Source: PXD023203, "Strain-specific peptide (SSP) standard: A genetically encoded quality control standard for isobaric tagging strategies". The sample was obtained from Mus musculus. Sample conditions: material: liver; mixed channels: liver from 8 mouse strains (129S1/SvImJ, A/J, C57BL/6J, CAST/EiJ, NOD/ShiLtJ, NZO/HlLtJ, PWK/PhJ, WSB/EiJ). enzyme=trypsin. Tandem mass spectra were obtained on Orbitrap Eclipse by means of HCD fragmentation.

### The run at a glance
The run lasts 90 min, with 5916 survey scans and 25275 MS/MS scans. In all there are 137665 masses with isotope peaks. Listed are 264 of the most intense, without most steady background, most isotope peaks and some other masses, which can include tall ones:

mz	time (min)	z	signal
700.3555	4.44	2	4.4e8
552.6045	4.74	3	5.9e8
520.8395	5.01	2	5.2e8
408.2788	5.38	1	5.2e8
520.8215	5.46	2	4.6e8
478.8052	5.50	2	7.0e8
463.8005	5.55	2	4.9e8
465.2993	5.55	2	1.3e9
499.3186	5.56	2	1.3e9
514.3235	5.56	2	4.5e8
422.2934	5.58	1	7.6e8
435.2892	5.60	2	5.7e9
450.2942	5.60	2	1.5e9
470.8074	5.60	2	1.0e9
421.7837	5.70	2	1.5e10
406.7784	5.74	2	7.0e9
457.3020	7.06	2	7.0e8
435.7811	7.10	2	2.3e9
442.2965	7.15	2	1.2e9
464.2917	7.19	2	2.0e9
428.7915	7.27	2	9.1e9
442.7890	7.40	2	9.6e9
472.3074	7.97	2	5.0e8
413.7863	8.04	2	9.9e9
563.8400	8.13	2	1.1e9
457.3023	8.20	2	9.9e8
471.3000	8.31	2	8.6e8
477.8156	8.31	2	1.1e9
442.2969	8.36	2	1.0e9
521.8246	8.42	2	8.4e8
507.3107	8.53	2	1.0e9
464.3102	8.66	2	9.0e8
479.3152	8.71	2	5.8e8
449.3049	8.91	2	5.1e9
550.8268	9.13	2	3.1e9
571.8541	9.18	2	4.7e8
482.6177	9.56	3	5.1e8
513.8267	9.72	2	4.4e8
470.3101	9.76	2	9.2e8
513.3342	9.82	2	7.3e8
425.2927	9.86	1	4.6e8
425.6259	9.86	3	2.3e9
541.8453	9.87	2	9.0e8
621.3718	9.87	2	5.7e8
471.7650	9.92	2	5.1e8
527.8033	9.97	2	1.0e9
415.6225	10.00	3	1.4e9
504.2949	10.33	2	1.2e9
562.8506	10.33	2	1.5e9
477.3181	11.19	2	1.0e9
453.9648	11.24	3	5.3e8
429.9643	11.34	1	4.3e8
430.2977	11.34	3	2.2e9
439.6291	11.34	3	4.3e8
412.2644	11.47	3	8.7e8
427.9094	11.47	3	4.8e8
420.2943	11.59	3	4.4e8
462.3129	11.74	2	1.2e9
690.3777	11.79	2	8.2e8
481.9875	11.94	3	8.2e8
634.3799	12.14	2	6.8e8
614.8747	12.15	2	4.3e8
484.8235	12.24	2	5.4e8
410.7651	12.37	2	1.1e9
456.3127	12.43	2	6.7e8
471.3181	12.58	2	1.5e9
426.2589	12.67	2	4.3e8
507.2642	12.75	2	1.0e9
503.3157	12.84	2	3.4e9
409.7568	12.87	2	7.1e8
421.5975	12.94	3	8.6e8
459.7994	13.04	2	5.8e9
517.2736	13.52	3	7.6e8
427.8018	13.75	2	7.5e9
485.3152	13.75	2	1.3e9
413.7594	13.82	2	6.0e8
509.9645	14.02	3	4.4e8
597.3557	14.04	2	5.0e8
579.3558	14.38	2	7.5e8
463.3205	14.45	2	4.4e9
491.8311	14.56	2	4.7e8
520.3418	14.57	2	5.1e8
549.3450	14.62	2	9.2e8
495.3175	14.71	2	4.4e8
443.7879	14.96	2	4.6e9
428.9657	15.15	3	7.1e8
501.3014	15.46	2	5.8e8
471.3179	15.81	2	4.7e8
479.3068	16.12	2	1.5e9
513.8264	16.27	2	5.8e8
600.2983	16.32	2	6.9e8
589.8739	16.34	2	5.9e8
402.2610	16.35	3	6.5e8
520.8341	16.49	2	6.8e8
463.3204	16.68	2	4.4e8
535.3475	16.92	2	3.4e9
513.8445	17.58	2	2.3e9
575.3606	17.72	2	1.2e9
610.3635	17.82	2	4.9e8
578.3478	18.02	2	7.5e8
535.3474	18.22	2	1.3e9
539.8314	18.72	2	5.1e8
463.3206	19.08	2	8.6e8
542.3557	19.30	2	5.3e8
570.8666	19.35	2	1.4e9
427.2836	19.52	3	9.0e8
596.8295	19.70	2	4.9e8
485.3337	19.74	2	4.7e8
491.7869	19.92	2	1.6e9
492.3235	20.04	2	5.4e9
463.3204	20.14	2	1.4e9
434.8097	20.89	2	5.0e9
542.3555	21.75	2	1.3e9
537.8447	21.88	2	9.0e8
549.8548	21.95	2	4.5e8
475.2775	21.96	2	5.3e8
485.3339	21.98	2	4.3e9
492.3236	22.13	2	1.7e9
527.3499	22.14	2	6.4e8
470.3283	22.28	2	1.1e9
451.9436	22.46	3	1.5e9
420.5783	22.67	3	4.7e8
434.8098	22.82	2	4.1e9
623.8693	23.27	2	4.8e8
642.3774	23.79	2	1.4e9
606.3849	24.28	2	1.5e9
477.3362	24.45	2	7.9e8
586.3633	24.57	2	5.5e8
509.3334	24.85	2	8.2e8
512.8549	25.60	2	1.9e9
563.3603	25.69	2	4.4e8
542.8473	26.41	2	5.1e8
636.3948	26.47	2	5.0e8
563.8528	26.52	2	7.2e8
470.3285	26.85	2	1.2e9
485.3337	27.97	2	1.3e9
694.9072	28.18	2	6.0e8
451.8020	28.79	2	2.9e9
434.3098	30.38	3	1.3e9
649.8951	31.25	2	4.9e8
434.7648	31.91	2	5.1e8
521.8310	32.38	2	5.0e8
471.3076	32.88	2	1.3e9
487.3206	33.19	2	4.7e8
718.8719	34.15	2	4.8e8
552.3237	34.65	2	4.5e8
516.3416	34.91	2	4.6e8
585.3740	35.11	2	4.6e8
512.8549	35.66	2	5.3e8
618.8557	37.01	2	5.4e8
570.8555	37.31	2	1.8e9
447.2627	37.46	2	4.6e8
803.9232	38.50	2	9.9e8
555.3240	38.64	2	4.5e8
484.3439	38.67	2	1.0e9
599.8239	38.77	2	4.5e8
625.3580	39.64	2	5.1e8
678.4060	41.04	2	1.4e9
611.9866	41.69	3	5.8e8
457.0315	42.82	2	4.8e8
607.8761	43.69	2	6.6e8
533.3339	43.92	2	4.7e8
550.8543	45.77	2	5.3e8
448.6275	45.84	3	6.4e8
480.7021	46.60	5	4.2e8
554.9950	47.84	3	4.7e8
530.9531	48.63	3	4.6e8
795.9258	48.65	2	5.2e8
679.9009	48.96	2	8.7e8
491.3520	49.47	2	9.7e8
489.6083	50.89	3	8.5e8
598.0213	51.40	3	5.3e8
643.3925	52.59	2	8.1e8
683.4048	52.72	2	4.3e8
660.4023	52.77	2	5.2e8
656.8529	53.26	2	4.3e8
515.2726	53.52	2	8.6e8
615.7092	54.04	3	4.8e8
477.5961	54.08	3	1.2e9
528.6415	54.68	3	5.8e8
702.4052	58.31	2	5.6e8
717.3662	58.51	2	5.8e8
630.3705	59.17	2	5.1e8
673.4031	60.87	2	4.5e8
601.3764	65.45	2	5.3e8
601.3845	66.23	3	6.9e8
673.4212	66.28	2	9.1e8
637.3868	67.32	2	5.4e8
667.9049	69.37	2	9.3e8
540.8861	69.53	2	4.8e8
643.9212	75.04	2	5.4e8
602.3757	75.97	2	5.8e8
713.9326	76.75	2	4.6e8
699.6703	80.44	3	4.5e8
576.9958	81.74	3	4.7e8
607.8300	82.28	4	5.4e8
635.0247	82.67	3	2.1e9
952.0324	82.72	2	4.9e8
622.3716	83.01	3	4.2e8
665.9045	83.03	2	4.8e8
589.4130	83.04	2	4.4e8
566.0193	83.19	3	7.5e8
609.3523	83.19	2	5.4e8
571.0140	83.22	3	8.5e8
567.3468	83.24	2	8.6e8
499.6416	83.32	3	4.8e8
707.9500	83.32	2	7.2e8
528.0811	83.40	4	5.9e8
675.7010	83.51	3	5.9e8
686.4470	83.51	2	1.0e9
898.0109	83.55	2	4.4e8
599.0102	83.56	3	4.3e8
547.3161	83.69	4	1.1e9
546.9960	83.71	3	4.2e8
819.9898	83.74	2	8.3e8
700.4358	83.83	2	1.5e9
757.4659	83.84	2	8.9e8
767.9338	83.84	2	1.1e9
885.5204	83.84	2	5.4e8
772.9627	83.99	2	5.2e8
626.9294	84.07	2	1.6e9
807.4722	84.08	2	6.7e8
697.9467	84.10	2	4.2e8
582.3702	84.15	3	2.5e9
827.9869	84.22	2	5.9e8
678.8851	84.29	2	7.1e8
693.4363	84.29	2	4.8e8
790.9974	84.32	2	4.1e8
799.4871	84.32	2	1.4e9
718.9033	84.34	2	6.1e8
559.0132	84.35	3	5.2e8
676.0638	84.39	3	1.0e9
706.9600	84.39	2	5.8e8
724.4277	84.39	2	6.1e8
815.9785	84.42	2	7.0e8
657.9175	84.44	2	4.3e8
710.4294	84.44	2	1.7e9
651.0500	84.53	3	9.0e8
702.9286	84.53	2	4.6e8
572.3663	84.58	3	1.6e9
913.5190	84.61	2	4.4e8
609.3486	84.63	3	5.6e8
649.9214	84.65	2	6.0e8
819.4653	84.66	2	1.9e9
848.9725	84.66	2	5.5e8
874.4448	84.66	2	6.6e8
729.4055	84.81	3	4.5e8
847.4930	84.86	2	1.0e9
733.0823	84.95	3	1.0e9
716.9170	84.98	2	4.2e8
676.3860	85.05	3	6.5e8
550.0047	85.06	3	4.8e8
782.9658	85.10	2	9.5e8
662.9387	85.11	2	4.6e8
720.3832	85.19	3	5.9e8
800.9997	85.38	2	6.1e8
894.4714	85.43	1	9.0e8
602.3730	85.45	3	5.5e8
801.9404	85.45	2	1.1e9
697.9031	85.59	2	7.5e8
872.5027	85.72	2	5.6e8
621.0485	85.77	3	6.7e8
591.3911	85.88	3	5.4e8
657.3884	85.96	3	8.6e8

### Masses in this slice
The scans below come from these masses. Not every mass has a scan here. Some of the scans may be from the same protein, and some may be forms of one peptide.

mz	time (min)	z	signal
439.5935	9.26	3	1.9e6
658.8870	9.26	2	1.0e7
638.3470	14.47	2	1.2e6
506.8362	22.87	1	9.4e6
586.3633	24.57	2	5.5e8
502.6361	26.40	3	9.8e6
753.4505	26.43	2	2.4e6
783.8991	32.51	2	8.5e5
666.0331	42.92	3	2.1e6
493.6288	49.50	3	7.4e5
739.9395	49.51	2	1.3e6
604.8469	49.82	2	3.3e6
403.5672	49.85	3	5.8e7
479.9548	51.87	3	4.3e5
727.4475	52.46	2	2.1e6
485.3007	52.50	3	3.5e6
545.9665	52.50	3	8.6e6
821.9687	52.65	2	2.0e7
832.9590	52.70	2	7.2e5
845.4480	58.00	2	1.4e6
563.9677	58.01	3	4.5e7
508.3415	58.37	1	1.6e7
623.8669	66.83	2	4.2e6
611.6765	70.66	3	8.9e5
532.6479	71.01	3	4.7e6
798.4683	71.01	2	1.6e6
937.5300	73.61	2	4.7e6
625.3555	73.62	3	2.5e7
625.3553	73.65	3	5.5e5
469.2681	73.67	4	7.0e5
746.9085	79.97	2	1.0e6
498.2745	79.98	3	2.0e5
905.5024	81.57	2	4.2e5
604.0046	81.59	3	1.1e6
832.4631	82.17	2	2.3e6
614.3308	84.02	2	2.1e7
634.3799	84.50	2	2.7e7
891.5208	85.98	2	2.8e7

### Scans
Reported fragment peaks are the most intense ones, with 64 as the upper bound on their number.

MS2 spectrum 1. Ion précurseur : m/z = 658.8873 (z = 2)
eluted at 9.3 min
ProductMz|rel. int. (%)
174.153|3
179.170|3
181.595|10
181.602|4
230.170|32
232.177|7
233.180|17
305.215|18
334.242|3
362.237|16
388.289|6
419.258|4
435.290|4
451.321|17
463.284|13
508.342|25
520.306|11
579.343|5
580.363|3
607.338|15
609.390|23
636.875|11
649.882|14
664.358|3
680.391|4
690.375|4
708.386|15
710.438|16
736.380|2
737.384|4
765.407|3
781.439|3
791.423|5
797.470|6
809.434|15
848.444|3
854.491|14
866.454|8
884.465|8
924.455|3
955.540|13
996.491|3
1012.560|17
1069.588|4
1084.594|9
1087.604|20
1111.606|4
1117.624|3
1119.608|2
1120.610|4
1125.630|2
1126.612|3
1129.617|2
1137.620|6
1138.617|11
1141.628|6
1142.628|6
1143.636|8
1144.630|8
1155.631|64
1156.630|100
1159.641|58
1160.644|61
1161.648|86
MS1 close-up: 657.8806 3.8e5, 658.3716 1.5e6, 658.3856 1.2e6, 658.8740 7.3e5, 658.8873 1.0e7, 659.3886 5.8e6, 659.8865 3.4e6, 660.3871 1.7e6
Potential peptides:
1. [TMTpro]-GTGSTTGK[TMTpro] - 0.99
Source protein: Peptidyl-prolyl cis-trans isomerase D (Ppid, Q9CR16)
Explained peaks: 305.215 (whole tag) | 334.242 (a1) | 362.237 (b1) | 435.290 (a2) | 451.321 (y1) | 463.284 (b2) | 508.342 (y2) | 520.306 (b3) | 579.343 (a4) | 607.338 (b4) | 609.390 (y3) | 649.882 (precursor-H2O++) | 680.391 (a5) | 690.375 (b5-H2O) | 708.386 (b5) | 710.438 (y4) | 781.439 (a6) | 791.423 (b6-H2O) | 797.470 (y5) | 809.434 (b6) | 848.444 (b7-H2O) | 854.491 (y6) | 866.454 (b7) | 955.540 (y7)

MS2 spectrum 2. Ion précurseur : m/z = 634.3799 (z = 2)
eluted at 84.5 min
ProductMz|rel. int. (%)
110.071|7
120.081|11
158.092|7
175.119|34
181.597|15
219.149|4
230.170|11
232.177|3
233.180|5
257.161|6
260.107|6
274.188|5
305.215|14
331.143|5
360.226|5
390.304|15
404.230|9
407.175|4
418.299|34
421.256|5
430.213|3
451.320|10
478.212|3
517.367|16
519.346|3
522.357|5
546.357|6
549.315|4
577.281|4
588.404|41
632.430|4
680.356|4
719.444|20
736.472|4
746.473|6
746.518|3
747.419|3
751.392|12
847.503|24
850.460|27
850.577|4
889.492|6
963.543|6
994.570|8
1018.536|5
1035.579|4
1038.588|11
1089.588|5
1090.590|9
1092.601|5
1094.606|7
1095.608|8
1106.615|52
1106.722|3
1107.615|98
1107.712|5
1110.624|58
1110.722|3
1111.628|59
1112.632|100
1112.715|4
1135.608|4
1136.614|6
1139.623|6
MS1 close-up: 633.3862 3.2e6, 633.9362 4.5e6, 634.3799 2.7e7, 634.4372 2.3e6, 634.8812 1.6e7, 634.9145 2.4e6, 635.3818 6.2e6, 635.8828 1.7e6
Potential peptides:
1. [TMTpro]-IVAMQFVR - 0.99
Source protein: Dihydropyrimidine dehydrogenase [NADP(+)] (Dpyd, Q8CHR6)
Explained peaks: 120.081 (F immonium) | 158.092 (y1-NH3) | 175.119 (y1) | 257.161 (y2-NH3) | 274.188 (y2) | 305.215 (whole tag) | 331.143 (internal AMQ) | 390.304 (a1) | 404.230 (y3-NH3) | 407.175 (internal MQF) | 418.299 (b1) | 421.256 (y3) | 430.213 (internal VAMQ) | 478.212 (internal AMQF) | 517.367 (b2) | 549.315 (y4) | 588.404 (b3) | 680.356 (y5) | 719.444 (b4) | 751.392 (y6) | 847.503 (b5) | 850.460 (y7) | 994.570 (b6)

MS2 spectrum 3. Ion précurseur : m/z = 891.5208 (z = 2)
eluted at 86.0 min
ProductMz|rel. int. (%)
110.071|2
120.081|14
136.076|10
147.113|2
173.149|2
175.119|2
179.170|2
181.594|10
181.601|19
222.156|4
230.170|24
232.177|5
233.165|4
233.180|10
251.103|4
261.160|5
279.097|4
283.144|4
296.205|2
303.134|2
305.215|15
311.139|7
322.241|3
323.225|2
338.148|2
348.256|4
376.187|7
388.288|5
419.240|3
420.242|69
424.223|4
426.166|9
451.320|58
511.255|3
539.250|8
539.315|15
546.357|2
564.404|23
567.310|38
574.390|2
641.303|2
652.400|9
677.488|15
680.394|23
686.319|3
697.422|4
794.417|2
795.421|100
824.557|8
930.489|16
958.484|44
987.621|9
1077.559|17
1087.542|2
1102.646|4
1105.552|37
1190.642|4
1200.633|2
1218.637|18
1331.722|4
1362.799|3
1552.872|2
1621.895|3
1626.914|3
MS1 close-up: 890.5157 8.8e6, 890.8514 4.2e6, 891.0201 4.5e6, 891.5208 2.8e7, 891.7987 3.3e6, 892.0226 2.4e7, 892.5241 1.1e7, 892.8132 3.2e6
Potential peptides:
1. [TMTpro]-DFIDYFLIK[TMTpro] - 0.99
Source protein: Cytochrome P450 2C54 (Cyp2c54, Q6XVG2) (or a close relative)
Explained peaks: 120.081 (F immonium) | 136.076 (Y immonium) | 233.165 (internal FI-CO) | 251.103 (internal DY-CO) | 261.160 (internal FI) | 279.097 (internal DY) | 283.144 (internal YF-CO) | 305.215 (whole tag) | 311.139 (internal YF) | 376.187 (internal FID) | 420.242 (b1) | 424.223 (internal YFL) | 426.166 (internal DYF) | 451.320 (y1) | 539.250 (internal FIDY) | 539.315 (a2) | 564.404 (y2) | 567.310 (b2) | 652.400 (a3) | 677.488 (y3) | 680.394 (b3) | 795.421 (b4) | 824.557 (y4) | 930.489 (a5) | 958.484 (b5) | 987.621 (y5) | 1077.559 (a6) | 1087.542 (b6-H2O) | 1102.646 (y6) | 1105.552 (b6) | 1190.642 (a7) | 1200.633 (b7-H2O) | 1218.637 (b7) | 1331.722 (b8) | 1362.799 (y8)

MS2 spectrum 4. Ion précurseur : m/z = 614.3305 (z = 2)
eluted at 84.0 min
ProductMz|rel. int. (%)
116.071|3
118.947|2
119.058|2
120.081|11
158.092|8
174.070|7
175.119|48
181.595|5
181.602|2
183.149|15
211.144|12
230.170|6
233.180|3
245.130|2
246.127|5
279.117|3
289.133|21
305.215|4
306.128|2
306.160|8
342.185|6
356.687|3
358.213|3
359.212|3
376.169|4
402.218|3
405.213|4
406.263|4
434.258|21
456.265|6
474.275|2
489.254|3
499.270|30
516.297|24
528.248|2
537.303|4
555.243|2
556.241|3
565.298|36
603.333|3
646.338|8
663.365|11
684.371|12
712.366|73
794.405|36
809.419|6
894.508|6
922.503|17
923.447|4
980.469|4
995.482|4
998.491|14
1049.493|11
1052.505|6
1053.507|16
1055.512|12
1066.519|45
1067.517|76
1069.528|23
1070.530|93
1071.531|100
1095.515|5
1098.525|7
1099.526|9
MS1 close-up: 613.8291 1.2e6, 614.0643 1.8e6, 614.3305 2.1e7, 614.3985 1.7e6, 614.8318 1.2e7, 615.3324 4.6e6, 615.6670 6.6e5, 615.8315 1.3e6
Potential peptides:
1. [TMTpro]-EMFPIMR - 0.99
Source protein: Cytochrome P450 3A25 (Cyp3a25, O09158)
Explained peaks: 120.081 (F immonium) | 158.092 (y1-NH3) | 175.119 (y1) | 183.149 (internal PI-CO) | 211.144 (internal PI) | 245.130 (internal FP) | 279.117 (internal MF) | 289.133 (y2-NH3) | 305.215 (whole tag) | 306.160 (y2) | 342.185 (internal PIM) | 358.213 (internal FPI) | 376.169 (internal MFP) | 402.218 (y3-NH3) | 406.263 (a1) | 434.258 (b1) | 489.254 (internal MFPI) | 499.270 (y4-NH3) | 516.297 (y4) | 537.303 (a2) | 565.298 (b2) | 646.338 (y5-NH3) | 663.365 (y5) | 684.371 (a3) | 712.366 (b3) | 794.405 (y6) | 809.419 (b4) | 894.508 (a5) | 922.503 (b5)

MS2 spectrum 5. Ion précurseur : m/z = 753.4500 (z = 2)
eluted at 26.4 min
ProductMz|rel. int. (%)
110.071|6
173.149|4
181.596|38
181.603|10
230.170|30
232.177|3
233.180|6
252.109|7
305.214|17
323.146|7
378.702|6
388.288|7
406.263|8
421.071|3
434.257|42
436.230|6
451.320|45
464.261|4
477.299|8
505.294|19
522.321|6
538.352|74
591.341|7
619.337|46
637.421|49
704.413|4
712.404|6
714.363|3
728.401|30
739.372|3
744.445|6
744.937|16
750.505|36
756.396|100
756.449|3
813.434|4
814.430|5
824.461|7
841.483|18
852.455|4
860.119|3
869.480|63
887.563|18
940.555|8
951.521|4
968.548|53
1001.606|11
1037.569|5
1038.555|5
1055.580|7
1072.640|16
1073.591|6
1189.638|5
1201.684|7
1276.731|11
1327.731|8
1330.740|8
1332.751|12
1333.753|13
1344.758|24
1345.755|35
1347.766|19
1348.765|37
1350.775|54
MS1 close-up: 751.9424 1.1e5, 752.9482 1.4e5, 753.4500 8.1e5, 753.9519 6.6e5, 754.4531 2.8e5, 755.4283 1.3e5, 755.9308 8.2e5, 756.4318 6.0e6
Potential peptides:
1. [TMTpro]-EANHLVSK[TMTpro] - 0.99
Source protein: Cytochrome P450 1A2 (Cyp1a2, P00186)
Explained peaks: 110.071 (H immonium) | 252.109 (internal NH) | 305.214 (whole tag) | 323.146 (internal ANH) | 378.702 (b4++) | 406.263 (a1) | 434.257 (b1) | 436.230 (internal ANHL) | 451.320 (y1) | 464.261 (internal NHLV) | 477.299 (a2) | 505.294 (b2) | 538.352 (y2) | 591.341 (a3) | 619.337 (b3) | 637.421 (y3) | 728.401 (a4) | 739.372 (b4-NH3) | 744.445 (precursor-H2O++) | 744.937 (precursor-NH3++) | 750.505 (y4) | 756.396 (b4) | 841.483 (a5) | 852.455 (b5-NH3) | 869.480 (b5) | 887.563 (y5) | 940.555 (a6) | 951.521 (b6-NH3) | 968.548 (b6) | 1001.606 (y6) | 1037.569 (b7-H2O) | 1038.555 (b7-NH3) | 1055.580 (b7) | 1072.640 (y7)

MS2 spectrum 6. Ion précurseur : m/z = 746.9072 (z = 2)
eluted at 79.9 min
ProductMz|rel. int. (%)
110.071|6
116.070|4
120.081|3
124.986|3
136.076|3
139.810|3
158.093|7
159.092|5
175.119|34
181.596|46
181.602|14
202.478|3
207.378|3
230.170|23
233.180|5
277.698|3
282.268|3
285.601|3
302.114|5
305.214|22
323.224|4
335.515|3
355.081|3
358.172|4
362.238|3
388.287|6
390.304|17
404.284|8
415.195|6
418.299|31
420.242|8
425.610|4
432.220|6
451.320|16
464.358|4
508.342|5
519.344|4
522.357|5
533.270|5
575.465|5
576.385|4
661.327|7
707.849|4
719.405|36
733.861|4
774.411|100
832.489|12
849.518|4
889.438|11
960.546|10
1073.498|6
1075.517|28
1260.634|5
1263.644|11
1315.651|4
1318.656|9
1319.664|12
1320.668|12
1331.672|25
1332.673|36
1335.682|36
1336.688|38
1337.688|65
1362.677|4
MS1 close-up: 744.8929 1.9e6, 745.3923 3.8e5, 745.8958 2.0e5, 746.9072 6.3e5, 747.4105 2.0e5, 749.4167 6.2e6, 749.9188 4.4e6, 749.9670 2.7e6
Potential peptides:
1. [TMTpro]-IWDLQTGAER - 0.95
Source protein: Coronin-7 (Coro7, Q9D2V7)
Explained peaks: 158.093 (y1-NH3) | 159.092 (W immonium) | 175.119 (y1) | 305.214 (whole tag) | 358.172 (y3-NH3) | 390.304 (a1) | 415.195 (y4-NH3) | 418.299 (b1) | 432.220 (y4) | 533.270 (y5) | 576.385 (a2) | 661.327 (y6) | 719.405 (b3) | 774.411 (y7) | 832.489 (b4) | 889.438 (y8) | 960.546 (b5) | 1075.517 (y9)

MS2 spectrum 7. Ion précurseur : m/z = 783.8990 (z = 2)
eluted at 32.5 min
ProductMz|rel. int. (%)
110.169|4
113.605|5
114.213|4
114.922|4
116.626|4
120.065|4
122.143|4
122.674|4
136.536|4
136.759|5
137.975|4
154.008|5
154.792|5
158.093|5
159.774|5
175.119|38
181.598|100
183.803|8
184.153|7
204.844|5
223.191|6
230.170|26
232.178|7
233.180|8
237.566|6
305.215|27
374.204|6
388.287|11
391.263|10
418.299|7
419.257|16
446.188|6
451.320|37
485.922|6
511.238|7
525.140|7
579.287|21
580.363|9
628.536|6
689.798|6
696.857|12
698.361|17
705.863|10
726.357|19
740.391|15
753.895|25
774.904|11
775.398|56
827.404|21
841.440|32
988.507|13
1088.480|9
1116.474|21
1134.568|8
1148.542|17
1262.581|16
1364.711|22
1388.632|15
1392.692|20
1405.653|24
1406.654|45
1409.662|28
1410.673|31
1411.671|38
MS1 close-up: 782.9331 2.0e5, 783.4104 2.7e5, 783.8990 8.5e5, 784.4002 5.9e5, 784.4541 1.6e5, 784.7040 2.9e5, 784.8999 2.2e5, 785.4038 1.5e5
Potential peptides:
1. [TMTpro]-NC[Carbamidomethyl]FTC[Carbamidomethyl]EK[TMTpro] - 0.99
Source protein: Dihydropyrimidine dehydrogenase [NADP(+)] (Dpyd, Q8CHR6)
Explained peaks: 305.215 (whole tag) | 391.263 (a1) | 419.257 (b1) | 451.320 (y1) | 579.287 (b2) | 580.363 (y2) | 698.361 (a3) | 726.357 (b3) | 740.391 (y3) | 827.404 (b4) | 841.440 (y4) | 988.507 (y5) | 1088.480 (a6) | 1116.474 (b6) | 1148.542 (y6)

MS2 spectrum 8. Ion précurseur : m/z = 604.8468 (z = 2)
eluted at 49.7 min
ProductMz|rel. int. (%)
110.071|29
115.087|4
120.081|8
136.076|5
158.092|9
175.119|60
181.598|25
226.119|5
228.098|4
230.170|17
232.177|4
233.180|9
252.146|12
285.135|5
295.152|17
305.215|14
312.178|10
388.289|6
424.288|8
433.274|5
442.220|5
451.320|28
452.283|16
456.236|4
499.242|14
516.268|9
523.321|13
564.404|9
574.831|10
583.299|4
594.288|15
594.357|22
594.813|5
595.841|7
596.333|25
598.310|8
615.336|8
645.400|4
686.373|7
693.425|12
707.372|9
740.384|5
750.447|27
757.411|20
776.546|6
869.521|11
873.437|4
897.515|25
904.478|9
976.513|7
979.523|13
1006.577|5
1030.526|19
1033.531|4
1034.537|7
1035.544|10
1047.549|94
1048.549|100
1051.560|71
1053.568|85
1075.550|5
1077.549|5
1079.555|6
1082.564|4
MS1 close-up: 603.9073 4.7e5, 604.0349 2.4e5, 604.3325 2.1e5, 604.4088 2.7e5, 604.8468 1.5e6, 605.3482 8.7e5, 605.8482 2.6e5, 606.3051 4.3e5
Potential peptides:
1. [TMTpro]-FAAVGFHR - 0.99
Source protein: 17-beta-hydroxysteroid dehydrogenase 13 (Hsd17b13, Q8VCR2) (or a close relative)
Explained peaks: 110.071 (H immonium) | 120.081 (F immonium) | 158.092 (y1-NH3) | 175.119 (y1) | 295.152 (y2-NH3) | 305.215 (whole tag) | 312.178 (y2) | 424.288 (a1) | 442.220 (y3-NH3) | 452.283 (b1) | 499.242 (y4-NH3) | 516.268 (y4) | 523.321 (b2) | 594.357 (b3) | 595.841 (precursor-H2O++) | 596.333 (precursor-NH3++) | 598.310 (y5-NH3) | 615.336 (y5) | 686.373 (y6) | 693.425 (b4) | 740.384 (y7-NH3) | 750.447 (b5) | 757.411 (y7) | 869.521 (a6) | 897.515 (b6)

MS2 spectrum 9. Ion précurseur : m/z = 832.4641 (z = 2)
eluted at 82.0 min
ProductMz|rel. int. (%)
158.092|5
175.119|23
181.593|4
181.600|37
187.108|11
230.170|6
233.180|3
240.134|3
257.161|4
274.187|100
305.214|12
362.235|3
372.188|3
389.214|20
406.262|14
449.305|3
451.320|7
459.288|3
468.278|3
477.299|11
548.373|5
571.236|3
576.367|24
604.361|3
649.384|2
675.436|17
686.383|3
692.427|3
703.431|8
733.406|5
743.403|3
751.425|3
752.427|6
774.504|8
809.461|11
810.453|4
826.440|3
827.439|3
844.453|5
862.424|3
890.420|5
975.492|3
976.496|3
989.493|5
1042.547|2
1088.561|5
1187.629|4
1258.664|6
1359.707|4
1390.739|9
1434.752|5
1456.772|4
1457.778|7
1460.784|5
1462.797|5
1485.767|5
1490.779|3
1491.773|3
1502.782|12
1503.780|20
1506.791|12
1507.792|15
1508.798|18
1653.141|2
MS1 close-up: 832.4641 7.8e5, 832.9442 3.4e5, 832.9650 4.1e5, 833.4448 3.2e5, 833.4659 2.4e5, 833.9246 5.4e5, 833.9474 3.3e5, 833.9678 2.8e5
Potential peptides:
1. [TMTpro]-TAVVVGTVT[Formyl]DDVR - 0.45
2. [TMTpro]-TAVVVGT[Formyl]VTDDVR - 0.40
Same sequence; the site is what is uncertain.
Source protein: Large ribosomal subunit protein eL18 (Rpl18, P35980)
Explained peaks (top candidate): 158.092 (y1-NH3) | 175.119 (y1) | 257.161 (y2-NH3) | 274.187 (y2) | 305.214 (whole tag) | 372.188 (y3-NH3) | 389.214 (y3) | 406.262 (b1) | 449.305 (a2) | 459.288 (b2-H2O) | 477.299 (b2) | 548.373 (a3) | 576.367 (b3) | 675.436 (b4) | 774.504 (b5) | 890.420 (y8) | 989.493 (y9) | 1088.561 (y10) | 1187.629 (y11) | 1258.664 (y12) | 1390.739 (b11)

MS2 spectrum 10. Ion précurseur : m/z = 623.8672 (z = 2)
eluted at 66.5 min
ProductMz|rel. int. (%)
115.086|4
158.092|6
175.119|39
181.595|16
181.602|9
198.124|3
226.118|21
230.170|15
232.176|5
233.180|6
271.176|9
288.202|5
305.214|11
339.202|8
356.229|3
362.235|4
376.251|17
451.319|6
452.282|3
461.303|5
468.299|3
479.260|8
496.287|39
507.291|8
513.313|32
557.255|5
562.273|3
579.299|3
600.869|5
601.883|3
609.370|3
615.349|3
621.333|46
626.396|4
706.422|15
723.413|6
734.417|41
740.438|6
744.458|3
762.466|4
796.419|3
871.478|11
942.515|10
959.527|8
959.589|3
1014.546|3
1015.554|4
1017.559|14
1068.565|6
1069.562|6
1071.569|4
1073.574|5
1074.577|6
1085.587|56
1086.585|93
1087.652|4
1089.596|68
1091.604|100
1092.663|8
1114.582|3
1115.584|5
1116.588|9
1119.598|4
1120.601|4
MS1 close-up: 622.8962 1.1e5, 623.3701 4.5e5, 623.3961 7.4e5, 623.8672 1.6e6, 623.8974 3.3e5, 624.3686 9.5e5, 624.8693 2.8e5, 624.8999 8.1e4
Potential peptides:
1. [TMTpro]-AMNIPQIR - 0.99
Source protein: Dihydropyrimidine dehydrogenase [NADP(+)] (Dpyd, Q8CHR6)
Explained peaks: 158.092 (y1-NH3) | 175.119 (y1) | 271.176 (y2-NH3) | 288.202 (y2) | 305.214 (whole tag) | 339.202 (internal IPQ) | 376.251 (b1) | 452.282 (internal IPQI) | 496.287 (y4-NH3) | 507.291 (b2) | 513.313 (y4) | 609.370 (y5-NH3) | 615.349 (precursor-NH3++) | 621.333 (b3) | 626.396 (y5) | 706.422 (a4) | 723.413 (y6-NH3) | 734.417 (b4) | 740.438 (y6) | 871.478 (y7) | 959.527 (b6)

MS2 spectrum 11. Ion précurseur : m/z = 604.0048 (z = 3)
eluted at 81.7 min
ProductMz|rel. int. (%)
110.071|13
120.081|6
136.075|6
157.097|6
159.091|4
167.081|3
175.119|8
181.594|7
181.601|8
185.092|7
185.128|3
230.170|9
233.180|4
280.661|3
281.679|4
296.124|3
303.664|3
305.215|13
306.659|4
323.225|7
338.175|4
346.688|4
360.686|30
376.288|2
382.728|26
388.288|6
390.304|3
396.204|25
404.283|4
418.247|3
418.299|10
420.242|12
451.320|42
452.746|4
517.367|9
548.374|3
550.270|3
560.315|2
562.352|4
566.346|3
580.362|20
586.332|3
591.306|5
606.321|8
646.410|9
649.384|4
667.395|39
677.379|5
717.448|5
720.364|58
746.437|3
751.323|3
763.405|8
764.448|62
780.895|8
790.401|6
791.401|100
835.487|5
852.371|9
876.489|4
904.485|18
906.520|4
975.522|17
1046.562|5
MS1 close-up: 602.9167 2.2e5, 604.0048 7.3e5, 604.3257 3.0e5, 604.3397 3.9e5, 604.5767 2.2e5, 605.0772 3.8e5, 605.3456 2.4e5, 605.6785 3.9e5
Potential peptides:
1. [TMTpro]-S[Formyl]WNALAAPSEK[TMTpro] - 0.90
Source protein: Cytoplasmic aconitate hydratase (Aco1, P28271)
Explained peaks: 157.097 (internal PS-CO) | 159.091 (W immonium) | 167.081 (internal PS-H2O) | 185.092 (internal PS) | 185.128 (internal AL) | 281.679 (y2-H2O++) | 305.215 (whole tag) | 382.728 (y4++) | 418.247 (y5++) | 420.242 (b1) | 451.320 (y1) | 562.352 (y2-H2O) | 580.362 (y2) | 606.321 (b2) | 649.384 (y3-H2O) | 667.395 (y3) | 720.364 (b3) | 746.437 (y4-H2O) | 763.405 (a4) | 764.448 (y4) | 791.401 (b4) | 835.487 (y5) | 876.489 (a5) | 904.485 (b5) | 906.520 (y6) | 975.522 (b6) | 1046.562 (b7)

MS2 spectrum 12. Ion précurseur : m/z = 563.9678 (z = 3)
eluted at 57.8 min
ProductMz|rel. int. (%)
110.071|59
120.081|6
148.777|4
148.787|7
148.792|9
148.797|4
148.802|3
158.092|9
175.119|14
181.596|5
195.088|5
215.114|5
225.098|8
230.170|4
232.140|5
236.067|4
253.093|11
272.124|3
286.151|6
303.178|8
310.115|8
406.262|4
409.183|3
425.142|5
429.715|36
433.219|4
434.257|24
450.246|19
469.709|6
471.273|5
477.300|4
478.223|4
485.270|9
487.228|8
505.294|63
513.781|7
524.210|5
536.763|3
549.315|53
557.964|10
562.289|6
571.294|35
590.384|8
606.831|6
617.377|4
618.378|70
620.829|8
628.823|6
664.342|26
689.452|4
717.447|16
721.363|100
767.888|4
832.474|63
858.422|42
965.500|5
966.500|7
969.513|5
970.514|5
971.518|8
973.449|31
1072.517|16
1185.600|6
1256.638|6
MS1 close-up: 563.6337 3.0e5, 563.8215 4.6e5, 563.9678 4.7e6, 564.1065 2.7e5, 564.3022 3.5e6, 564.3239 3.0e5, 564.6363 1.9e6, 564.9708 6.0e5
Potential peptides:
1. [TMTpro]-EALVDHGDVFAGR - 0.99
Source protein: Cytochrome P450 2C54 (Cyp2c54, Q6XVG2)
Explained peaks: 110.071 (H immonium) | 120.081 (F immonium) | 158.092 (y1-NH3) | 175.119 (y1) | 195.088 (internal HG) | 215.114 (y2-NH3) | 225.098 (internal DH-CO) | 232.140 (y2) | 253.093 (internal DH) | 272.124 (internal GDV) | 286.151 (y3-NH3) | 303.178 (y3) | 310.115 (internal DHG) | 406.262 (a1) | 409.183 (internal VDHG) | 425.142 (internal DHGD) | 429.715 (y8++) | 433.219 (y4-NH3) | 434.257 (b1) | 450.246 (y4) | 477.300 (a2) | 478.223 (y9-H2O++) | 485.270 (b6++) | 487.228 (y9++) | 505.294 (b2) | 513.781 (b7++) | 536.763 (y10++) | 549.315 (y5) | 557.964 (precursor-H2O+++) | 562.289 (b8-H2O++) | 571.294 (b8++) | 590.384 (a3) | 618.378 (b3) | 620.829 (b9++) | 628.823 (y12++) | 664.342 (y6) | 689.452 (a4) | 717.447 (b4) | 721.363 (y7) | 832.474 (b5) | 858.422 (y8) | 973.449 (y9) | 1072.517 (y10) | 1185.600 (y11) | 1256.638 (y12)

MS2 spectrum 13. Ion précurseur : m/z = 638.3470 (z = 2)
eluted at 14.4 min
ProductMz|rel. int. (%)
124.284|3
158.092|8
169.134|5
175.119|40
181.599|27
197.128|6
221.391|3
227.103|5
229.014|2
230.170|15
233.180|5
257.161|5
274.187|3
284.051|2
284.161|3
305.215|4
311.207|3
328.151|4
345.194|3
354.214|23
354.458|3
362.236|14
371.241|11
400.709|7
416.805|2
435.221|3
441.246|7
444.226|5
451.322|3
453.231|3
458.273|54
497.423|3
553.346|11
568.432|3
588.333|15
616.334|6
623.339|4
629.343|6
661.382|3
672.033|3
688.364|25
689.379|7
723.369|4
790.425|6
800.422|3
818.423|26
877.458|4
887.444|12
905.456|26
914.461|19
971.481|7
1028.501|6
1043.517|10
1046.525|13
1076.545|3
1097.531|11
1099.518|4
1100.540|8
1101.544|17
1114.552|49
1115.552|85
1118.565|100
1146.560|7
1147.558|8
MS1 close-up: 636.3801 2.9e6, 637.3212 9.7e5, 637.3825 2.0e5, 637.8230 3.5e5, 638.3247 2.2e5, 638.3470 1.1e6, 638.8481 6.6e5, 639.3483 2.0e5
Potential peptides:
1. [TMTpro]-GPETESPVR - 0.99
Source protein: Peptidyl-prolyl cis-trans isomerase FKBP11 (Fkbp11, Q9D1M7)
Explained peaks: 158.092 (y1-NH3) | 169.134 (internal PV-CO) | 175.119 (y1) | 197.128 (internal PV) | 227.103 (internal PE) | 257.161 (y2-NH3) | 274.187 (y2) | 284.161 (internal SPV) | 305.215 (whole tag) | 328.151 (internal PET) | 354.214 (y3-NH3) | 362.236 (b1) | 371.241 (y3) | 441.246 (y4-NH3) | 458.273 (y4) | 588.333 (b3) | 629.343 (precursor-H2O++) | 661.382 (a4) | 688.364 (y6) | 689.379 (b4) | 790.425 (a5) | 818.423 (b5) | 877.458 (a6) | 887.444 (b6-H2O) | 905.456 (b6) | 914.461 (y8)

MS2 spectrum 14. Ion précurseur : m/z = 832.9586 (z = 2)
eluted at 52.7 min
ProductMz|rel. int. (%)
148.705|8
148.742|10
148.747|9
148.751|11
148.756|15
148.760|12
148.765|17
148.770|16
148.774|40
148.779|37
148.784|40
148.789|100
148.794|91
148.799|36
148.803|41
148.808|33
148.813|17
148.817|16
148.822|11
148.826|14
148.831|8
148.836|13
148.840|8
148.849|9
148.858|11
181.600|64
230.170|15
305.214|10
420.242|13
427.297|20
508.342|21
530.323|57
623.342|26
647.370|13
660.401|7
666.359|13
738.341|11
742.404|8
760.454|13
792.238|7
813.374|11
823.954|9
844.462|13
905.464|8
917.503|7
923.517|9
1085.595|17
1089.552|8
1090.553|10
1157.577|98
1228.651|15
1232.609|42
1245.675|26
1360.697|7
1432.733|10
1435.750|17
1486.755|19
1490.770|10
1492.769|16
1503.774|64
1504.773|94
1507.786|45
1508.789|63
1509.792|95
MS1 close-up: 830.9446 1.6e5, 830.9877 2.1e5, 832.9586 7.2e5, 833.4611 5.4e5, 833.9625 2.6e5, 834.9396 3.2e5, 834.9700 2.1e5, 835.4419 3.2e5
Potential peptides:
1. [TMTpro]-DQVIYPDGK[TMTpro] + a sodium ion in place of a proton (+21.982 Da) (site open) - 0.90
Source protein: ATP-binding cassette sub-family D member 3 (Abcd3, P55096)
Explained peaks: 305.214 (whole tag) | 420.242 (b1) | 508.342 (y2) | 623.342 (y8++) | 647.370 (b3) | 742.404 (y4) | 760.454 (b4) | 823.954 (precursor-H2O++) | 905.464 (y5) | 923.517 (b5) | 1157.577 (b7) | 1228.651 (y8-NH3) | 1245.675 (y8)

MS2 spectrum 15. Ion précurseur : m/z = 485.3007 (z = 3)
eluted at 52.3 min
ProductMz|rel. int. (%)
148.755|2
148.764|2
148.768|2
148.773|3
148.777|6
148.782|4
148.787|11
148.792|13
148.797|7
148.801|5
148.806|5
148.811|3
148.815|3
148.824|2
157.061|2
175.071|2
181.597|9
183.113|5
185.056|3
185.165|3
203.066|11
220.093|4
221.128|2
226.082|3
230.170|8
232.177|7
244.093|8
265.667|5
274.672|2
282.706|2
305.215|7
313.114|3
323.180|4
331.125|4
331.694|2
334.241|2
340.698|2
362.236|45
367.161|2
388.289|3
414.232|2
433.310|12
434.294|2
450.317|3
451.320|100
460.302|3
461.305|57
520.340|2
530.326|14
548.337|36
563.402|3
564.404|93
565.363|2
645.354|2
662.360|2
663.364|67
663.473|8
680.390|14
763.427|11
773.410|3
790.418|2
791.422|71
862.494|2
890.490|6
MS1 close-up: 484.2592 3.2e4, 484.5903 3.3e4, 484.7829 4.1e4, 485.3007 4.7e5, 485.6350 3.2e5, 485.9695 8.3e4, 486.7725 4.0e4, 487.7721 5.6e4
Potential peptides:
1. [TMTpro]-GVSDQVLK[TMTpro] - 0.99
Source protein: a variant or close relative of ATP-binding cassette sub-family D member 3 (Abcd3, P55096)
Explained peaks: 175.071 (internal SD-CO) | 185.056 (internal SD-H2O) | 203.066 (internal SD) | 244.093 (internal DQ) | 282.706 (y2++) | 305.215 (whole tag) | 313.114 (internal SDQ-H2O) | 331.125 (internal SDQ) | 334.241 (a1) | 362.236 (b1) | 433.310 (a2) | 434.294 (y1-NH3) | 451.320 (y1) | 461.305 (b2) | 520.340 (a3) | 530.326 (b3-H2O) | 548.337 (b3) | 564.404 (y2) | 645.354 (b4-H2O) | 663.364 (b4) | 663.473 (y3) | 763.427 (a5) | 773.410 (b5-H2O) | 791.422 (b5) | 862.494 (a6) | 890.490 (b6)

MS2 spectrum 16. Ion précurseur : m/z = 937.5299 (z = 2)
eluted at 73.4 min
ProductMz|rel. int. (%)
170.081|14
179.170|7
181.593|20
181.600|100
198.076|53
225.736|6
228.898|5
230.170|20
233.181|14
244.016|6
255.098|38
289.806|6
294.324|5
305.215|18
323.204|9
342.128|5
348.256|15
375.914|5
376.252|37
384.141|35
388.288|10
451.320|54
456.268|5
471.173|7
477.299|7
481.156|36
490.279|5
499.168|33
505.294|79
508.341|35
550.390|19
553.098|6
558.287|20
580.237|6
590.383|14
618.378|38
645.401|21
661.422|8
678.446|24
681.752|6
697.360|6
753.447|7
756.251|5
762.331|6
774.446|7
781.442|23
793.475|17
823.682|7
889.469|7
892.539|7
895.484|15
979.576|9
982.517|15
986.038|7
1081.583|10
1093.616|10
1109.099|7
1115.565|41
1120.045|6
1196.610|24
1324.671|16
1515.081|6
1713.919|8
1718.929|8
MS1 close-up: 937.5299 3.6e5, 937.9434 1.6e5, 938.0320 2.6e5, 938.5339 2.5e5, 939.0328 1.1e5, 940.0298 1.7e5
Potential peptides:
1. [TMTpro]-AEIYNSVDQVK[TMTpro] - 0.99
Source protein: 17-beta-hydroxysteroid dehydrogenase 13 (Hsd17b13, Q8VCR2)
Explained peaks: 305.215 (whole tag) | 348.256 (a1) | 376.252 (b1) | 451.320 (y1) | 477.299 (a2) | 505.294 (b2) | 550.390 (y2) | 590.383 (a3) | 618.378 (b3) | 661.422 (y3-NH3) | 678.446 (y3) | 753.447 (a4) | 781.442 (b4) | 793.475 (y4) | 892.539 (y5) | 895.484 (b5) | 979.576 (y6) | 982.517 (b6) | 1081.583 (b7) | 1093.616 (y7) | 1196.610 (b8) | 1324.671 (b9)

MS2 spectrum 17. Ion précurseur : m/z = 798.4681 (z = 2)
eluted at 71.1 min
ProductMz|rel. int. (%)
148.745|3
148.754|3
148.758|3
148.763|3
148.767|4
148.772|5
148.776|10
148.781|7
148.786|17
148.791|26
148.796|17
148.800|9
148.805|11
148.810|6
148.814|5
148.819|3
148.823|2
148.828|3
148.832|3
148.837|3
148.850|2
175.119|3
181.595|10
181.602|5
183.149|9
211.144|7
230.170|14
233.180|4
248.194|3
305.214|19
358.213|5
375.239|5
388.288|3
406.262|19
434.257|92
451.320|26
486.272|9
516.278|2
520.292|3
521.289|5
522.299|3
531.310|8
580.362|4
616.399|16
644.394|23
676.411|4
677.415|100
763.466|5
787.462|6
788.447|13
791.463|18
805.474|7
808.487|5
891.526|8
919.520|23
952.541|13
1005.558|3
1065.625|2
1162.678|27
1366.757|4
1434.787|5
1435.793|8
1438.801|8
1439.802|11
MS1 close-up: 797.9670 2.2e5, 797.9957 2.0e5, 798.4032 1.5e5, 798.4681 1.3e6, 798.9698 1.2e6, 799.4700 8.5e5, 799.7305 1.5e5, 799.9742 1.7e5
Potential peptides:
1. [TMTpro]-EPIFQPEK[TMTpro] - 0.99
Source protein: Cytochrome P450 3A25 (Cyp3a25, O09158)
Explained peaks: 183.149 (internal PI-CO) | 211.144 (internal PI) | 305.214 (whole tag) | 358.213 (internal PIF) | 406.262 (a1) | 434.257 (b1) | 451.320 (y1) | 486.272 (internal PIFQ) | 531.310 (b2) | 580.362 (y2) | 616.399 (a3) | 644.394 (b3) | 677.415 (y3) | 763.466 (a4) | 787.462 (y4-H2O) | 788.447 (y4-NH3) | 791.463 (b4) | 805.474 (y4) | 891.526 (a5) | 919.520 (b5) | 952.541 (y5) | 1065.625 (y6) | 1162.678 (y7)

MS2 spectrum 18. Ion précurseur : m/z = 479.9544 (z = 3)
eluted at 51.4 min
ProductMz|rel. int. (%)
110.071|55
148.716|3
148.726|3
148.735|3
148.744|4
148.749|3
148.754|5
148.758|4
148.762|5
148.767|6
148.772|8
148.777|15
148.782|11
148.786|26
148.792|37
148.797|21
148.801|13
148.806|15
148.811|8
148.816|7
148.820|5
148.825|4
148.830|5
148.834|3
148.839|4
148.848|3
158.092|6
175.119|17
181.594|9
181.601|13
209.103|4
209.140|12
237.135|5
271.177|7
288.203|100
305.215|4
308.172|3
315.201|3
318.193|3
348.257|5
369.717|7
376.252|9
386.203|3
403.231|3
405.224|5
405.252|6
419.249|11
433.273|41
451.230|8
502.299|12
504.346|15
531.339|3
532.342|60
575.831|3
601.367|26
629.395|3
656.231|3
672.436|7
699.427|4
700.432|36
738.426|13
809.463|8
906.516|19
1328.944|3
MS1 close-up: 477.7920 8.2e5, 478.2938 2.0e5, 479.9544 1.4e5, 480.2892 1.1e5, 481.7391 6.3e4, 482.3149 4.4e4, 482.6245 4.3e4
Potential peptides:
1. [TMTpro]-AGVPAHVVDLR - 0.99
Source protein: L-threonine aldolase (Tha1, Q6XPS7)
Explained peaks: 110.071 (H immonium) | 158.092 (y1-NH3) | 175.119 (y1) | 209.103 (internal AH) | 209.140 (internal HV-CO) | 237.135 (internal HV) | 271.177 (y2-NH3) | 288.203 (y2) | 305.215 (whole tag) | 308.172 (internal AHV) | 348.257 (a1) | 369.717 (y6++) | 376.252 (b1) | 386.203 (y3-NH3) | 403.231 (y3) | 405.224 (internal VPAH) | 419.249 (b6++) | 433.273 (b2) | 451.230 (internal HVVD) | 502.299 (y4) | 504.346 (a3) | 532.342 (b3) | 575.831 (b9++) | 601.367 (y5) | 629.395 (b4) | 672.436 (a5) | 700.432 (b5) | 738.426 (y6) | 809.463 (y7) | 906.516 (y8)

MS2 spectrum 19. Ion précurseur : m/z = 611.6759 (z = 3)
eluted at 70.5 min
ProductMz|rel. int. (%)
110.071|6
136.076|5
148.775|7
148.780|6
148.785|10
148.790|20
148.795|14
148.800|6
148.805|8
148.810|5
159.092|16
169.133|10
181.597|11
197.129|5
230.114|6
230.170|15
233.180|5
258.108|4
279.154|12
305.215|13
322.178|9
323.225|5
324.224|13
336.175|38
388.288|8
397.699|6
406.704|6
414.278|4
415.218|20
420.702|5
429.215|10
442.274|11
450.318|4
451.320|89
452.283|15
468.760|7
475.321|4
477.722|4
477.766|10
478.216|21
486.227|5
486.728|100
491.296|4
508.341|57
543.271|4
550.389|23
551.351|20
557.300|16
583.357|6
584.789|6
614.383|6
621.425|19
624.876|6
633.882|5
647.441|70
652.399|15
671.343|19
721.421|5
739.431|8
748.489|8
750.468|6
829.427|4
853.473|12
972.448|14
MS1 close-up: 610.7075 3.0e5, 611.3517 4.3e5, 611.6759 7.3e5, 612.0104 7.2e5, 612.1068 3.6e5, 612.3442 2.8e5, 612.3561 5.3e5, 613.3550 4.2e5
Potential peptides:
1. [TMTpro]-HDNWDLTPVK[TMTpro] - 0.99
Source protein: Serum paraoxonase/lactonase 3 (Pon3, Q62087)
Explained peaks: 110.071 (H immonium) | 159.092 (W immonium) | 169.133 (internal PV-CO) | 197.129 (internal PV) | 279.154 (b2++) | 305.215 (whole tag) | 324.224 (y3++) | 336.175 (b3++) | 414.278 (a1) | 420.702 (b4-NH3++) | 429.215 (b4++) | 442.274 (b1) | 451.320 (y1) | 477.722 (b5-H2O++) | 478.216 (b5-NH3++) | 486.728 (b5++) | 543.271 (b6++) | 550.389 (y2) | 557.300 (b2) | 584.789 (b7-H2O++) | 647.441 (y3) | 671.343 (b3) | 748.489 (y4) | 972.448 (b5)

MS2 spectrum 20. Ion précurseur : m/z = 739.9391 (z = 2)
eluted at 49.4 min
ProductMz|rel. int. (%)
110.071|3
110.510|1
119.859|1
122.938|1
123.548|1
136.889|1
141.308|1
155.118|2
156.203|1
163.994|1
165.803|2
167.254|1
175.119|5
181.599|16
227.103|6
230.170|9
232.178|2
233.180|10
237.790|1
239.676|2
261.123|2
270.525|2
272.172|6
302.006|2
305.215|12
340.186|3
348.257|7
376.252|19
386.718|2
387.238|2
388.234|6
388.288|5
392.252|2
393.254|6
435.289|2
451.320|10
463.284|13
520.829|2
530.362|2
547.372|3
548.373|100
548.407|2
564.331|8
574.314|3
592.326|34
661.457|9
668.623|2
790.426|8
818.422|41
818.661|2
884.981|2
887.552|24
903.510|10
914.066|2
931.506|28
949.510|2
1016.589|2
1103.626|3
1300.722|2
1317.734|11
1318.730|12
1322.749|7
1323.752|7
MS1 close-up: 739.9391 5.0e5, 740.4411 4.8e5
Potential peptides:
1. [TMTpro]-ASEPEIPK[TMTpro] - 0.99
Source protein: Adenylate kinase 2, mitochondrial (Ak2, Q9WTP6)
Explained peaks: 227.103 (internal EP) | 305.215 (whole tag) | 340.186 (internal PEI) | 348.257 (a1) | 376.252 (b1) | 387.238 (y4-NH3++) | 435.289 (a2) | 451.320 (y1) | 463.284 (b2) | 530.362 (y2-H2O) | 548.373 (y2) | 564.331 (a3) | 574.314 (b3-H2O) | 592.326 (b3) | 661.457 (y3) | 790.426 (a5) | 818.422 (b5) | 887.552 (y5) | 903.510 (a6) | 931.506 (b6) | 1016.589 (y6) | 1103.626 (y7)

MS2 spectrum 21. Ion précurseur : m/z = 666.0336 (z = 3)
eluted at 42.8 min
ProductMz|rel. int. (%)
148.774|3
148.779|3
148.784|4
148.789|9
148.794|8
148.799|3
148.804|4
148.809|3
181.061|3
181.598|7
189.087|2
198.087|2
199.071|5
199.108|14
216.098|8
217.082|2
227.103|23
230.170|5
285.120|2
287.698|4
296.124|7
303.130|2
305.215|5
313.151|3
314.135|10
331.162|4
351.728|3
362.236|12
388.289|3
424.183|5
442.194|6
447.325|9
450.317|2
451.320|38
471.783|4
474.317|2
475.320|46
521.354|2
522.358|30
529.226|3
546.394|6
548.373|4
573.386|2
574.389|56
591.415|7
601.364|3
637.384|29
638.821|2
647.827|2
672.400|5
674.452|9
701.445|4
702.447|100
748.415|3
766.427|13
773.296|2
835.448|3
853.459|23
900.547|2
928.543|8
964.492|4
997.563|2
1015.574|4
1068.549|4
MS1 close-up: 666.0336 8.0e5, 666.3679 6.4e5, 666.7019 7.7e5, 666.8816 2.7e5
Potential peptides:
1. [TMTpro]-GLVQPESQSEDAK[TMTpro] - 0.99
Source protein: Transport and Golgi organization protein 1 homolog (Mia3, Q8BI84)
Explained peaks: 189.087 (internal ES-CO) | 198.087 (internal SQ-H2O) | 199.071 (internal ES-H2O) | 199.108 (internal PE-CO) | 216.098 (internal SQ) | 217.082 (internal ES) | 227.103 (internal PE) | 285.120 (internal SQS-H2O) | 296.124 (internal PES-H2O) | 303.130 (internal SQS) | 305.215 (whole tag) | 314.135 (internal PES) | 362.236 (b1) | 442.194 (internal QPES) | 447.325 (a2) | 451.320 (y1) | 475.320 (b2) | 522.358 (y2) | 529.226 (internal PESQS) | 546.394 (a3) | 574.389 (b3) | 637.384 (y3) | 638.821 (y9-H2O++) | 647.827 (y9++) | 674.452 (a4) | 702.447 (b4) | 748.415 (y4-H2O) | 766.427 (y4) | 835.448 (y5-H2O) | 853.459 (y5) | 900.547 (a6) | 928.543 (b6) | 964.492 (y6-NH3) | 997.563 (b7-H2O) | 1015.574 (b7) | 1068.549 (y7)

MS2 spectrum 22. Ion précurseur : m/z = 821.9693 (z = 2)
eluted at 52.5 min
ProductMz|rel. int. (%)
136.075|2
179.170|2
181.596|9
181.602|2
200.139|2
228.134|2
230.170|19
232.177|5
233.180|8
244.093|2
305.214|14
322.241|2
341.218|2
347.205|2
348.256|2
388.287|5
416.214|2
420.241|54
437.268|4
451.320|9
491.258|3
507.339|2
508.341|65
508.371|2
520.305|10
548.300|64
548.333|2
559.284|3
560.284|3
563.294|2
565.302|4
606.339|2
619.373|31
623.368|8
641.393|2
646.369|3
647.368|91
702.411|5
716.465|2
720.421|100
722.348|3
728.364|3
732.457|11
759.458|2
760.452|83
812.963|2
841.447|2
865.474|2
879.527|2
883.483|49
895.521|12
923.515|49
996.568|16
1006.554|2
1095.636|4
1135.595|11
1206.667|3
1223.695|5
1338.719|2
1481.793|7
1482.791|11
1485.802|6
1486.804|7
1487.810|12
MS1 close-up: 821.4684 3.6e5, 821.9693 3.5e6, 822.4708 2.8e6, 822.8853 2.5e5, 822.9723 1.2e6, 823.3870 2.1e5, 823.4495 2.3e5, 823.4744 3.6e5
Relative to scan 14, the neutral mass is about 21.98 Da lighter. Recurring here: that scan's b1, b3, b4, b5 and y2. Moved by the same mass: scan 14's b7 to 1135.595, y4 to 720.421, y5 to 883.483, y8 to 1223.695.
Potential peptides:
1. [TMTpro]-DQVIYPDGK[TMTpro] - 0.99
Source protein: ATP-binding cassette sub-family D member 3 (Abcd3, P55096)
Explained peaks: 136.075 (Y immonium) | 200.139 (internal QV-CO) | 228.134 (internal QV) | 305.214 (whole tag) | 341.218 (internal QVI) | 420.241 (b1) | 451.320 (y1) | 508.341 (y2) | 520.305 (a2) | 548.300 (b2) | 606.339 (y3-NH3) | 619.373 (a3) | 623.368 (y3) | 647.368 (b3) | 702.411 (y4-H2O) | 720.421 (y4) | 732.457 (a4) | 760.452 (b4) | 812.963 (precursor-H2O++) | 865.474 (y5-H2O) | 883.483 (y5) | 895.521 (a5) | 923.515 (b5) | 996.568 (y6) | 1095.636 (y7) | 1135.595 (b7) | 1206.667 (y8-NH3) | 1223.695 (y8)

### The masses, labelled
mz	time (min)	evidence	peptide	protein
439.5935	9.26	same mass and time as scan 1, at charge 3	[TMTpro]-GTGSTTGK[TMTpro]	Ppid
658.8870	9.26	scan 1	[TMTpro]-GTGSTTGK[TMTpro]	Ppid
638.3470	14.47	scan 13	[TMTpro]-GPETESPVR	Fkbp11
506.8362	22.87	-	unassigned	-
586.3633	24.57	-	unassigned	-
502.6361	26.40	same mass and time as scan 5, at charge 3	[TMTpro]-EANHLVSK[TMTpro]	Cyp1a2
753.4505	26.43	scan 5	[TMTpro]-EANHLVSK[TMTpro]	Cyp1a2
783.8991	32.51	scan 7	[TMTpro]-NC[Carbamidomethyl]FTC[Carbamidomethyl]EK[TMTpro]	Dpyd
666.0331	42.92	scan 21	[TMTpro]-GLVQPESQSEDAK[TMTpro]	Mia3
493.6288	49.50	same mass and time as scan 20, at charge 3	[TMTpro]-ASEPEIPK[TMTpro]	Ak2
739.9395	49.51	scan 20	[TMTpro]-ASEPEIPK[TMTpro]	Ak2
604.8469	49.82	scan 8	[TMTpro]-FAAVGFHR	Hsd17b13 (or a close relative)
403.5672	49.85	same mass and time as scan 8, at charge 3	[TMTpro]-FAAVGFHR	Hsd17b13 (or a close relative)
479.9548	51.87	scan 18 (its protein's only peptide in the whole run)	[TMTpro]-AGVPAHVVDLR	Tha1 (rests on one peptide)
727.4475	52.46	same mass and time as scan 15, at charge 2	[TMTpro]-GVSDQVLK[TMTpro]	a variant or close relative of Abcd3
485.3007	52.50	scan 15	[TMTpro]-GVSDQVLK[TMTpro]	a variant or close relative of Abcd3
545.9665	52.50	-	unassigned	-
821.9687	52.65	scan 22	[TMTpro]-DQVIYPDGK[TMTpro]	Abcd3
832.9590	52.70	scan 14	[TMTpro]-DQVIYPDGK[TMTpro] plus a sodium ion in place of a proton (+21.982 Da), site not determined	Abcd3
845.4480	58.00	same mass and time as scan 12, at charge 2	[TMTpro]-EALVDHGDVFAGR	Cyp2c54
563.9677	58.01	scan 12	[TMTpro]-EALVDHGDVFAGR	Cyp2c54
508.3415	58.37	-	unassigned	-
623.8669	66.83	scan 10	[TMTpro]-AMNIPQIR	Dpyd
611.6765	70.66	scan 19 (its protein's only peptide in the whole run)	[TMTpro]-HDNWDLTPVK[TMTpro]	Pon3 (rests on one peptide)
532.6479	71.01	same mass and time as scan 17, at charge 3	[TMTpro]-EPIFQPEK[TMTpro]	Cyp3a25
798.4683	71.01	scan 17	[TMTpro]-EPIFQPEK[TMTpro]	Cyp3a25
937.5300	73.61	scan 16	[TMTpro]-AEIYNSVDQVK[TMTpro]	Hsd17b13
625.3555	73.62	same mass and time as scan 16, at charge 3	[TMTpro]-AEIYNSVDQVK[TMTpro]	Hsd17b13
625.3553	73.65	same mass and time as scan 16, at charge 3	[TMTpro]-AEIYNSVDQVK[TMTpro]	Hsd17b13
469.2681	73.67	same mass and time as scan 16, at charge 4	[TMTpro]-AEIYNSVDQVK[TMTpro]	Hsd17b13
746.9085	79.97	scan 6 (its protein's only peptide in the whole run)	[TMTpro]-IWDLQTGAER	Coro7 (rests on one peptide)
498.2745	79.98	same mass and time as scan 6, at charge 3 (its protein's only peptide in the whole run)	[TMTpro]-IWDLQTGAER	Coro7 (rests on one peptide)
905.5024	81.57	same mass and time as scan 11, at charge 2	[TMTpro]-S[Formyl]WNALAAPSEK[TMTpro]	Aco1
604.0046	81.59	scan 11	[TMTpro]-S[Formyl]WNALAAPSEK[TMTpro]	Aco1
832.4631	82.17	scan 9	[TMTpro]-TAVVVGTVT[Formyl]DDVR (site uncertain)	Rpl18
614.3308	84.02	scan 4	[TMTpro]-EMFPIMR	Cyp3a25
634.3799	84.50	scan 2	[TMTpro]-IVAMQFVR	Dpyd
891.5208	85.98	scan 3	[TMTpro]-DFIDYFLIK[TMTpro]	Cyp2c54 (or a close relative)

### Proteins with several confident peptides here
- Scans 2, 7 and 10: 3 peptides of Dihydropyrimidine dehydrogenase [NADP(+)] (Dpyd, Q8CHR6). These scans cover residues 48-54, 165-172 and 403-410 of its 1025 residues.
- Scans 3 and 12: 2 peptides of Cytochrome P450 2C54 (Cyp2c54, Q6XVG2). These scans cover residues 85-97 and 262-270 of its 490 residues. 1 of the peptides could also come from a close relative.
- Scans 4 and 17: 2 peptides of Cytochrome P450 3A25 (Cyp3a25, O09158). These scans cover residues 144-150 and 480-487 of its 503 residues.
- Scans 8 and 16: 2 peptides of 17-beta-hydroxysteroid dehydrogenase 13 (Hsd17b13, Q8VCR2). These scans cover residues 98-108 and 190-197 of its 304 residues. 1 of the peptides could also come from a close relative.
- Scans 14, 15 and 22: 2 peptides of ATP-binding cassette sub-family D member 3 (Abcd3, P55096) or of its close relatives.